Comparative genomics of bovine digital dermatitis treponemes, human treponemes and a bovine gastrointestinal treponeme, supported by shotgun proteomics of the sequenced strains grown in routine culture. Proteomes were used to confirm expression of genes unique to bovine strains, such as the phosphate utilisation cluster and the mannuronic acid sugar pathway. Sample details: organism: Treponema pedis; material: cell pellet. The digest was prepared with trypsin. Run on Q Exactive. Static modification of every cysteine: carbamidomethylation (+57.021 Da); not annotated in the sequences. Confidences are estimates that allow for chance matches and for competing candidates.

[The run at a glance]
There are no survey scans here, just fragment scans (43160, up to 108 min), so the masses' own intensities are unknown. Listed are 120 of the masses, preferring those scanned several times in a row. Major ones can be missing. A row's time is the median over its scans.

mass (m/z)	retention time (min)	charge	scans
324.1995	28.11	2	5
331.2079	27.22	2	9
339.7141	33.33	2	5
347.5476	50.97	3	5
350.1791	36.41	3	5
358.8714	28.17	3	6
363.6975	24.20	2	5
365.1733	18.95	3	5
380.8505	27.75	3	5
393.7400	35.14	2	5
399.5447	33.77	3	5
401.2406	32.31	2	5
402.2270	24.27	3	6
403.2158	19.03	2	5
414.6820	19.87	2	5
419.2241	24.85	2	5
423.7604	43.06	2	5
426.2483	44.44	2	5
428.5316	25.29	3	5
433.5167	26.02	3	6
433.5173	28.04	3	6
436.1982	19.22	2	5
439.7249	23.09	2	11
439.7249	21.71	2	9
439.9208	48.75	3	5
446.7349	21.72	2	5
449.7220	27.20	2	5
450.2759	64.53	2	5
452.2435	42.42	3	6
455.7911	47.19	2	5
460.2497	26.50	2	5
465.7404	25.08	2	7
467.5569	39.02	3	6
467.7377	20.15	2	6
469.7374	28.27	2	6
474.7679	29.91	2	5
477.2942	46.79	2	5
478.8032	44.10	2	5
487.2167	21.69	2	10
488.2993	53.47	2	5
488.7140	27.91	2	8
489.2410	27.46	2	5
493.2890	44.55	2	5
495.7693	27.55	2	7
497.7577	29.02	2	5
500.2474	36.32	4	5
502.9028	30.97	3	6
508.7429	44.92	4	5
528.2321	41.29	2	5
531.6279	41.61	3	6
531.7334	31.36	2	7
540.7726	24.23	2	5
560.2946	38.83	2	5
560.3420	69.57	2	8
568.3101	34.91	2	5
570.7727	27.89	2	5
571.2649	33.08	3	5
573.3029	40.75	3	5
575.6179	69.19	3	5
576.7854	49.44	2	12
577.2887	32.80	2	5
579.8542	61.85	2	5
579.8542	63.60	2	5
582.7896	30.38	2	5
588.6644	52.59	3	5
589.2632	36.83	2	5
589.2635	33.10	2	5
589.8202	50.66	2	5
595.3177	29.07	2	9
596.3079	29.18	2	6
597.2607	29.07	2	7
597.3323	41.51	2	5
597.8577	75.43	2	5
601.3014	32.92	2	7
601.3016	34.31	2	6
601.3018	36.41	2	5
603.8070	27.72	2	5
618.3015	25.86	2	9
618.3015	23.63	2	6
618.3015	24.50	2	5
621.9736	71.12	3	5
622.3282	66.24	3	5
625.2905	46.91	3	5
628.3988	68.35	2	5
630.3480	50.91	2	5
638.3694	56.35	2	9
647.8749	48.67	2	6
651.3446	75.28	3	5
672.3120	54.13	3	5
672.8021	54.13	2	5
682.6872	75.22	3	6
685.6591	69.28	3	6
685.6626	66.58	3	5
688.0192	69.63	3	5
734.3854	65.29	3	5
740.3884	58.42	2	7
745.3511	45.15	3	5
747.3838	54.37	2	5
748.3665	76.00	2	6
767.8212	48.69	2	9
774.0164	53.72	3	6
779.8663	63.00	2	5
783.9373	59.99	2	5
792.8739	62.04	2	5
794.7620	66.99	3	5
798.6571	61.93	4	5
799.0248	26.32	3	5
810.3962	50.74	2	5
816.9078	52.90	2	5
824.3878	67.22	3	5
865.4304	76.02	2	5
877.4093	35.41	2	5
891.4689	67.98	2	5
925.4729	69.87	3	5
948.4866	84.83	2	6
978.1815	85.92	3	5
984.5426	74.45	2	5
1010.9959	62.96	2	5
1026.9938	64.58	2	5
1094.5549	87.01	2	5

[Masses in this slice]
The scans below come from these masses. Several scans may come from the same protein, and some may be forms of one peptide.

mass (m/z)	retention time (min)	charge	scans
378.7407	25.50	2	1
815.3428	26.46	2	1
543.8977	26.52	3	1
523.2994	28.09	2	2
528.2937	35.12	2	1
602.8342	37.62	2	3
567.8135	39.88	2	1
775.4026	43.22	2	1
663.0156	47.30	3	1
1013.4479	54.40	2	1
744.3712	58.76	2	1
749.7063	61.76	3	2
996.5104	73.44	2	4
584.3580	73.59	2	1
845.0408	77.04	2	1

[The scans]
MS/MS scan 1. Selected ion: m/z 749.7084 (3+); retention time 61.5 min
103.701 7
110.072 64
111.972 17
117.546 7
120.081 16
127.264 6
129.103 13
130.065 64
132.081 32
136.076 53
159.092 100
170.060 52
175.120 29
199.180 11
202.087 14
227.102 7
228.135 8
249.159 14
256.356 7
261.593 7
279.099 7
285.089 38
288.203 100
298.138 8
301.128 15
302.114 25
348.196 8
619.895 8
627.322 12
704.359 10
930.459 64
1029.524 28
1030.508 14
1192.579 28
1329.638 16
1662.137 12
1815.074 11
Peak annotations: 175.12 y1+, 288.20 y2+, 704.36 y6+, 930.46 y8+, 1029.52 y9+, 1192.58 y10+, 1329.64 y11+, 302.11 b2+, 227.10 internal PE, 228.14 internal LN, 279.10 internal DY, 301.13 internal HY, 110.07 immonium H, 136.08 immonium Y, 159.09 immonium W
Shortlist:
#1 WDYILNLHYVPETAEDLR, 90%

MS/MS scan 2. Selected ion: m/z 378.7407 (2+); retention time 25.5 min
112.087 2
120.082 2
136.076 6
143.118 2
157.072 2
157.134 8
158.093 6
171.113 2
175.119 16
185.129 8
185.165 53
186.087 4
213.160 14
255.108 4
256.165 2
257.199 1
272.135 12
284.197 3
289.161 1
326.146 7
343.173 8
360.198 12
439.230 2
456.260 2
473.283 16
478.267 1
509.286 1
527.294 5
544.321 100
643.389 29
Peak annotations: 175.12 y1+, 289.16 y2+, 360.20 y3+, 473.28 y4+, 544.32 y5+, 643.39 y6+, 213.16 b2+, 284.20 b3+, 158.09 y1-NH3+, 272.14 y2-NH3+, 343.17 y3-NH3+, 456.26 y4-NH3+, 527.29 y5-NH3+, 185.17 a2+, 143.12 internal VA-CO, 157.13 internal AL-CO, 171.11 internal VA, 185.13 internal AL, 186.09 internal AN, 256.17 internal ALA, 112.09 immonium R-NH3
Shortlist:
#1 IVALANR, 99%

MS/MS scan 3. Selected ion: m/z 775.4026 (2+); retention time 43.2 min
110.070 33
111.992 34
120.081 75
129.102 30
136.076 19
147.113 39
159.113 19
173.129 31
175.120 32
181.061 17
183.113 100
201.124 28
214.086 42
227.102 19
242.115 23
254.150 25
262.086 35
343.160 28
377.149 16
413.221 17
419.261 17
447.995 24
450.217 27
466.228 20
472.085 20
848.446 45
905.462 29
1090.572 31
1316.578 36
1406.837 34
Peak annotations: 147.11 y1+, 450.22 y4+, 848.45 y8+, 1090.57 y10+, 201.12 b2+, 129.10 y1-H2O+, 183.11 b2-H2O+, 254.15 b3-H2O+, 173.13 a2+
Shortlist:
#1 VTASTIEGLDISSEK, 90%

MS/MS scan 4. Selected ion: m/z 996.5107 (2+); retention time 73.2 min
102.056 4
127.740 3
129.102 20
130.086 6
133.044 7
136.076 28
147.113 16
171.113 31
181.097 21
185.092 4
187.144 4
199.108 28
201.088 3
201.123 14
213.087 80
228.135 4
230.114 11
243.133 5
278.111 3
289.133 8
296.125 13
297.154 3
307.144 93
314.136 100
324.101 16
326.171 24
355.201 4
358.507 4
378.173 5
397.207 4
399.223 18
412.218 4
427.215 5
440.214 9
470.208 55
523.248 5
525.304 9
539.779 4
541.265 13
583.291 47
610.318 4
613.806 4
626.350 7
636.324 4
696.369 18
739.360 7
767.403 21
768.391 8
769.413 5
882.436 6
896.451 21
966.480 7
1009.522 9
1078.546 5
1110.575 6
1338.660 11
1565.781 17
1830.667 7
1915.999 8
Peak annotations: 147.11 y1+, 307.14 y2+, 470.21 y3+, 583.29 y4+, 696.37 y5+, 767.40 y6+, 896.45 y7+, 1009.52 y8+, 1110.58 y9+, 1338.66 y11+, 1565.78 y14+, 199.11 b2+, 314.14 b3+, 427.22 b4+, 541.27 b6+, 768.39 b8+, 882.44 b9+, 129.10 y1-H2O+, 130.09 y1-NH3+, 289.13 y2-H2O+, 181.10 b2-H2O+, 296.13 b3-H2O+, 523.25 b6-H2O+, 636.32 b7-H2O+, 1078.55 b11-H2O+, 171.11 a2+, 399.22 a4+, 185.09 internal PD-CO, 201.09 internal EA, 213.09 internal PD, 228.14 internal IN, 243.13 internal IE, 324.10 internal YC, 326.17 internal PDL, 440.21 internal PDLGG, 102.06 immonium E, 133.04 immonium C(cam), 136.08 immonium Y
Shortlist:
#1 TPDLGGINNTIEAILYCK, 99%

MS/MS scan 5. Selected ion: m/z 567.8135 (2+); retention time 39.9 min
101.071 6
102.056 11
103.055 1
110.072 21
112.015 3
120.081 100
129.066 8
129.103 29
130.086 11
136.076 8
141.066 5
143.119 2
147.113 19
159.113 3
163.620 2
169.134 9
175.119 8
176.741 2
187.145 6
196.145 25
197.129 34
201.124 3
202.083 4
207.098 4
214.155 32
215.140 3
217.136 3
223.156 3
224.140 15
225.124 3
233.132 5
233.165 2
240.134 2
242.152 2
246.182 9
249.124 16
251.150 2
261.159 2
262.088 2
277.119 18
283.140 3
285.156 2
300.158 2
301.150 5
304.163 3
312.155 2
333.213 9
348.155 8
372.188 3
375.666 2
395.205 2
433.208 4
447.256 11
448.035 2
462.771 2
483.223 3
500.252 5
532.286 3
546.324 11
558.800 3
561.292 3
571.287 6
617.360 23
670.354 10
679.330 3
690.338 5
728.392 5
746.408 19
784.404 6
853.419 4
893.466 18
Peak annotations: 147.11 y1+, 246.18 y2+, 333.21 y3+, 447.26 y4+, 546.32 y5+, 617.36 y6+, 746.41 y7+, 893.47 y8+, 242.15 b2+, 129.10 y1-H2O+, 130.09 y1-NH3+, 728.39 y7-H2O+, 224.14 b2-H2O+, 225.12 b2-NH3+, 372.19 b3-NH3+, 500.25 b4-H2O+, 571.29 b5-H2O+, 670.35 b6-H2O+, 784.40 b7-H2O+, 101.07 a1+, 214.16 a2+, 558.80 p-H2O++, 202.08 internal NS, 233.17 internal LF-CO, 249.12 internal FE-CO, 261.16 internal LF, 277.12 internal FE, 283.14 internal VNS-H2O, 285.16 internal AVN, 301.15 internal VNS, 348.16 internal FEA, 102.06 immonium E, 120.08 immonium F
Shortlist:
#1 QLFEAVNSVK, 99%

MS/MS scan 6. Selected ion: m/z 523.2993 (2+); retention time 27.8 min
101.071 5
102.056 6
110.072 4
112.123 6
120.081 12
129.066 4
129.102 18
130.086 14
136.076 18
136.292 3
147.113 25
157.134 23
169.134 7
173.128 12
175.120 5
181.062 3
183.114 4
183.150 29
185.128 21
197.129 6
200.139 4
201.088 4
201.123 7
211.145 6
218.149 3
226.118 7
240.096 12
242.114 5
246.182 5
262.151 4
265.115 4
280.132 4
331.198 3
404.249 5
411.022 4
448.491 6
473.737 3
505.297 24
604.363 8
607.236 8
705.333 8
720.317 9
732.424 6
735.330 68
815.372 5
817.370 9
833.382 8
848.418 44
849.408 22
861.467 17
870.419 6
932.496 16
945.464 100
Peak annotations: 147.11 y1+, 246.18 y2+, 404.25 y4+, 505.30 y5+, 604.36 y6+, 732.42 y7+, 861.47 y8+, 932.50 y9+, 185.13 b2+, 129.10 y1-H2O+, 130.09 y1-NH3+, 157.13 a2+, 101.07 immonium Q, 102.06 immonium E
Shortlist:
#1 IAEQVTSAVK, 99%

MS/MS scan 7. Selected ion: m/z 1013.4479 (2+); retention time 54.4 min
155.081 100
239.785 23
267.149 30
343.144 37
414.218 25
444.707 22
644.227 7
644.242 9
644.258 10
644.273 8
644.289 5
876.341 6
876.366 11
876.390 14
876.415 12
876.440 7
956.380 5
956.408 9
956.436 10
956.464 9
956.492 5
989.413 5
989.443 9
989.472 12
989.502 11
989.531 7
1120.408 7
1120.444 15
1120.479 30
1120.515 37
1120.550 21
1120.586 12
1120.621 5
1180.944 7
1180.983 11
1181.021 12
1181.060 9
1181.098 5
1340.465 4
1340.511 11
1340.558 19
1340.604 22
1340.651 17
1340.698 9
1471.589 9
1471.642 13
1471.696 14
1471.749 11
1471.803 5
Peak annotations: 876.39 y7+, 989.47 y8+, 1120.52 y9+, 1340.60 y11+, 155.08 b2+, 343.14 b4+, 956.41 y17-NH3++
Shortlist:
#1 PGMGVDEGYMIVNNEMNR, 90%

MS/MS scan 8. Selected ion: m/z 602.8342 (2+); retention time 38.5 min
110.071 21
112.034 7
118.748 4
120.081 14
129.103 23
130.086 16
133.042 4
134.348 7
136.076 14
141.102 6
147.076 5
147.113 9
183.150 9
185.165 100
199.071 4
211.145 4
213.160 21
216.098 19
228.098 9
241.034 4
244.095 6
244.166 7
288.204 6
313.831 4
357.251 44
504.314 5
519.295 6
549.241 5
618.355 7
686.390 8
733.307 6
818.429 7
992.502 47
Peak annotations: 147.11 y1+, 357.25 y3+, 504.31 y4+, 618.36 y5+, 818.43 y7+, 992.50 y9+, 213.16 b2+, 129.10 y1-H2O+, 130.09 y1-NH3+, 185.17 a2+, 183.15 internal PI-CO, 211.15 internal PI, 120.08 immonium F
Shortlist:
#1 VISSAENFPIK, 99%

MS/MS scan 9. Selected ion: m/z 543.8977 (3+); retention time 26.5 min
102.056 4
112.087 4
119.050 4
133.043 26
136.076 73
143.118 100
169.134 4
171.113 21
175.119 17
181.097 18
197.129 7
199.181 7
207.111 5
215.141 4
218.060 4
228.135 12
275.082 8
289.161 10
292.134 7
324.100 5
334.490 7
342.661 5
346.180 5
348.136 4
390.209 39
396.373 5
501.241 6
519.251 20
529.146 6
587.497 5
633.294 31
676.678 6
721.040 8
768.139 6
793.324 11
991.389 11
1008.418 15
Peak annotations: 175.12 y1+, 289.16 y2+, 390.21 y3+, 519.25 y4+, 633.29 y5+, 793.32 y6+, 1008.42 y9+, 171.11 b2+, 228.14 b3+, 501.24 y4-H2O+, 991.39 y9-NH3+, 143.12 a2+, 218.06 internal CG, 275.08 internal CN, 324.10 internal YC, 102.06 immonium E, 112.09 immonium R-NH3, 133.04 immonium C(cam), 136.08 immonium Y
Shortlist:
#1 GIGAYCGGTCNETNR, 99%

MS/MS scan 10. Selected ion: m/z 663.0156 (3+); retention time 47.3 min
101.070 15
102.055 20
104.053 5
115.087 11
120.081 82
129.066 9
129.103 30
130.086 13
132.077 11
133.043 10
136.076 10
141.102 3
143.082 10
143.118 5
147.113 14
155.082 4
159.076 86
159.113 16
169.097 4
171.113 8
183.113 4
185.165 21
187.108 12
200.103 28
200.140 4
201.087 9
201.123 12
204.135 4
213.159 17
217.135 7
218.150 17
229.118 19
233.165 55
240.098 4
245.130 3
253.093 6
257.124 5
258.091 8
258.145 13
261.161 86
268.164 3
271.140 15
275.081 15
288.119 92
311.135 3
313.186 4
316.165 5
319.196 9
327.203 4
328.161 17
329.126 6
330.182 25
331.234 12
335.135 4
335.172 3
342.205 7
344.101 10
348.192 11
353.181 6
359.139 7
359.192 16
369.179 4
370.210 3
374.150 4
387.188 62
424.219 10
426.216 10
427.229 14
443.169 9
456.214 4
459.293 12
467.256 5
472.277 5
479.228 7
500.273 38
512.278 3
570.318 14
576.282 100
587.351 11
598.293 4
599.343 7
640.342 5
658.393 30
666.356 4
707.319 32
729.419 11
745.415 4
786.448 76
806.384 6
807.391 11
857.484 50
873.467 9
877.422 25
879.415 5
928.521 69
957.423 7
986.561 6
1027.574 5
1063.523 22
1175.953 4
Peak annotations: 147.11 y1+, 218.15 y2+, 331.23 y3+, 459.29 y4+, 587.35 y5+, 658.39 y6+, 729.42 y7+, 786.45 y8+, 857.48 y9+, 928.52 y10+, 159.08 b2+, 288.12 b3+, 387.19 b4+, 500.27 b5+, 599.34 b6+, 129.10 y1-H2O+, 130.09 y1-NH3+, 200.14 y2-H2O+, 201.12 y2-NH3+, 369.18 b4-H2O+, 359.19 a4+, 472.28 a5+, 200.10 internal AAG, 258.15 internal SVA, 271.14 internal AAQ, 313.19 internal QLA, 327.20 internal IVN, 328.16 internal AQQ, 342.21 internal EVI, 370.21 internal QQL, 374.15 internal VNC, 101.07 immonium Q, 102.06 immonium E, 133.04 immonium C(cam)
Shortlist:
#1 SAEVIVNCSVAAGAAQQLAK, 99%

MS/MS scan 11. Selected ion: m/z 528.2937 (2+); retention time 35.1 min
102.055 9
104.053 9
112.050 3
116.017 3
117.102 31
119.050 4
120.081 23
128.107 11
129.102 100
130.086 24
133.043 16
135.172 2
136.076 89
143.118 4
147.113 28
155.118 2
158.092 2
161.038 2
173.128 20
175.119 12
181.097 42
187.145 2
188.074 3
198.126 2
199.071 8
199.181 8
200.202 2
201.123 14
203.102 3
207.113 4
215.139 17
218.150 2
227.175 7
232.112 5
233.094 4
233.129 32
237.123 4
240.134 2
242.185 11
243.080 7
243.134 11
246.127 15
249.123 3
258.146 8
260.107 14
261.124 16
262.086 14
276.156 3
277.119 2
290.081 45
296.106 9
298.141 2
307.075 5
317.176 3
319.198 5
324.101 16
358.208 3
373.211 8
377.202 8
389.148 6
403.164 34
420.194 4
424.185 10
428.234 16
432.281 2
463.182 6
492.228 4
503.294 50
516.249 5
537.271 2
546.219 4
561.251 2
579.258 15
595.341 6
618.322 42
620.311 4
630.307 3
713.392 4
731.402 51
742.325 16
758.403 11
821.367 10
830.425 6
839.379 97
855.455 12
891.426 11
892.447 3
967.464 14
Peak annotations: 147.11 y1+, 218.15 y2+, 319.20 y3+, 432.28 y4+, 595.34 y5+, 758.40 y6+, 855.46 y7+, 428.23 y7++, 201.12 b2+, 129.10 y1-H2O+, 130.09 y1-NH3+, 173.13 a2+, 136.08 immonium Y
Shortlist:
#1 VTPYYLTAK, 99%
Looks chimeric with: VCELLKPYSDTEK/3 at m/z 527.93, with 260.11 b2+, 276.16 y2+, 377.20 y3+, 389.15 b3+, 492.23 y4+, 579.26 y5+, 742.33 y6+, 839.38 y7+

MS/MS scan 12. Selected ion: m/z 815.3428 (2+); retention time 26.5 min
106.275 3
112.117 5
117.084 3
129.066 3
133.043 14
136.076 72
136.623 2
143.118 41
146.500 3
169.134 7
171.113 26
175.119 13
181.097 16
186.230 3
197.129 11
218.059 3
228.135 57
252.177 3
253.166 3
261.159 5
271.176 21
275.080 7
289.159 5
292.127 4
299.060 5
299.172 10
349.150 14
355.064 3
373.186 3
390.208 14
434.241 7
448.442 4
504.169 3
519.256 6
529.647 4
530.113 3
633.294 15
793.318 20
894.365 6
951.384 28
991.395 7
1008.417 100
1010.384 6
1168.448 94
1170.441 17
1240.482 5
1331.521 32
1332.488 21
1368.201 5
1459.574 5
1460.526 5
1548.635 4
Same neutral mass as scan 9, in a different charge state and at about the same time. Recurring here: that scan's b3+, y1+, y2+, y3+, y4+, y5+, y6+ and y9+.
Peak annotations: 175.12 y1+, 289.16 y2+, 390.21 y3+, 519.26 y4+, 633.29 y5+, 793.32 y6+, 894.37 y7+, 951.38 y8+, 1008.42 y9+, 1168.45 y10+, 1331.52 y11+, 1459.57 y13+, 171.11 b2+, 228.14 b3+, 299.17 b4+, 1240.48 b12+, 373.19 y3-NH3+, 991.40 y9-NH3+, 143.12 a2+, 271.18 a4+, 129.07 internal GA, 218.06 internal CG, 275.08 internal CN, 292.13 internal GAY, 133.04 immonium C(cam), 136.08 immonium Y
Shortlist:
#1 GIGAYCGGTCNETNR, 99%

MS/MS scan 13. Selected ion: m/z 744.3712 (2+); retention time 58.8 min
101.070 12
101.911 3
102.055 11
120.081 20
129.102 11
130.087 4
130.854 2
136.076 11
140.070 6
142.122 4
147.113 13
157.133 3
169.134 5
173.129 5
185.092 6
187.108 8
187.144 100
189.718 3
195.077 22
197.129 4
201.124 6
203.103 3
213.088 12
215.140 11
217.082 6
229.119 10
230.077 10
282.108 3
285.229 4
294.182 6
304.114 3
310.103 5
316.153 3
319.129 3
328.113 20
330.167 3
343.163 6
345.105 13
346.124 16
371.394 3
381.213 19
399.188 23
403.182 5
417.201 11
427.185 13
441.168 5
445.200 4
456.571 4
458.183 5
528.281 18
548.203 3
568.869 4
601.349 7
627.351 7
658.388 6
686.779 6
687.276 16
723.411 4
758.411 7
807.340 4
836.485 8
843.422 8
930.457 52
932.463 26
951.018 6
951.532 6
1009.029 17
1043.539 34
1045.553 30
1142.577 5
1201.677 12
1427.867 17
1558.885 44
Peak annotations: 147.11 y1+, 294.18 y2+, 381.21 y3+, 528.28 y4+, 627.35 y5+, 843.42 y7+, 930.46 y8+, 1043.54 y9+, 346.12 b3+, 445.20 b4+, 129.10 y1-H2O+, 130.09 y1-NH3+, 213.09 b2-H2O+, 328.11 b3-H2O+, 427.19 b4-H2O+, 102.06 a1+, 203.10 a2+, 417.20 a4+, 304.11 internal SSE, 316.15 internal TDV, 403.18 internal SSEV, 120.08 immonium F
Shortlist:
#1 ETDVLSSEVFSFK, 99%

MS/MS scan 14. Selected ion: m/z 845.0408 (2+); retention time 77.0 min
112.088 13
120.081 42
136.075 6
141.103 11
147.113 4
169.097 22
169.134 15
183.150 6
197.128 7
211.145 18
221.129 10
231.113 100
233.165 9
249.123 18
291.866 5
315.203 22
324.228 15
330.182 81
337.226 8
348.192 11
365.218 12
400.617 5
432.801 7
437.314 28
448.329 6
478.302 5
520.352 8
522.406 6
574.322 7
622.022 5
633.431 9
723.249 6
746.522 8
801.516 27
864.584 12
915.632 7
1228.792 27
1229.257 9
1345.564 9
Peak annotations: 147.11 y1+, 315.20 y3+, 864.58 y8+, 432.80 y8++, 1228.79 y12+, 249.12 b2+, 348.19 b3+, 231.11 b2-H2O+, 330.18 b3-H2O+, 221.13 a2+, 141.10 internal PA-CO, 169.10 internal PA, 169.13 internal PV-CO, 183.15 internal LP-CO, 197.13 internal PV, 211.15 internal LP, 324.23 internal PLL, 365.22 internal PAPV, 437.31 internal PLLL, 520.35 internal PVPLL, 633.43 internal PVPLLL, 120.08 immonium F
Shortlist:
#1 FTVLPAPVPLLLIPAK, 85%
#2 something unlisted, 15%

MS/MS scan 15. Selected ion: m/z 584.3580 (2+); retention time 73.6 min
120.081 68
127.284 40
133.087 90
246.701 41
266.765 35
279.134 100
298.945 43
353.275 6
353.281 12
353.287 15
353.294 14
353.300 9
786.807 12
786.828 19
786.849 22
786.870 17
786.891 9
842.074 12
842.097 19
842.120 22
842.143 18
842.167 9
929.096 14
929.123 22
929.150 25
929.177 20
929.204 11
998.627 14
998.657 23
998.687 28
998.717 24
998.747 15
Peak annotations: no ion series assigned
Shortlist: no reliable match

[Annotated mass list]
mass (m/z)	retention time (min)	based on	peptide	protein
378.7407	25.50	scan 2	IVALANR	methylaspartate ammonia-lyase (S6A3L3)
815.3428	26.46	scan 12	GIGAYCGGTCNETNR	methylaspartate ammonia-lyase (S6A3L3)
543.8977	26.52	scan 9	GIGAYCGGTCNETNR	methylaspartate ammonia-lyase (S6A3L3)
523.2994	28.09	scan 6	IAEQVTSAVK	Cation efflux (S5ZJ22)
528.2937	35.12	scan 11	VTPYYLTAK	FecR protein domain-containing protein (S6A548)
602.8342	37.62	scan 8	VISSAENFPIK	FecR protein domain-containing protein (S6A548)
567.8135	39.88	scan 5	QLFEAVNSVK	Cation efflux (S5ZJ22)
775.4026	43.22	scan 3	VTASTIEGLDISSEK	FecR protein domain-containing protein (S6A548)
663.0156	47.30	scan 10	SAEVIVNCSVAAGAAQQLAK	methylaspartate ammonia-lyase (S6A3L3)
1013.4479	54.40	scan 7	PGMGVDEGYMIVNNEMNR	methylaspartate ammonia-lyase (S6A3L3)
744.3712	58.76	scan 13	ETDVLSSEVFSFK	FecR protein domain-containing protein (S6A548)
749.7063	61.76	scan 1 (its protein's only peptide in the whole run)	WDYILNLHYVPETAEDLR	DUF3841 domain-containing protein (S6A507) (rests on one peptide)
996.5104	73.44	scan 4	TPDLGGINNTIEAILYCK	methylaspartate ammonia-lyase (S6A3L3)
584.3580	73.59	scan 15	not assigned	-
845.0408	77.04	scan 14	FTVLPAPVPLLLIPAK	FecR protein domain-containing protein (S6A548)

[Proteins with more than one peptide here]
- Scans 2, 4, 7, 9, 10 and 12: 5 peptides of methylaspartate ammonia-lyase (TPE_1176, S6A3L3, Treponema pedis). These scans cover residues 332-349 and 352-411 of its 412 residues.
- Scans 3, 8, 11, 13 and 14: 5 peptides of FecR protein domain-containing protein (TPE_2594, S6A548, Treponema pedis). These scans cover residues 282-297, 361-382, 560-570 and 759-773 of its 912 residues.
- Scans 5 and 6: 2 peptides of Cation efflux (TPE_0014, S5ZJ22, Treponema pedis). These scans cover residues 213-222 and 259-268 of its 304 residues.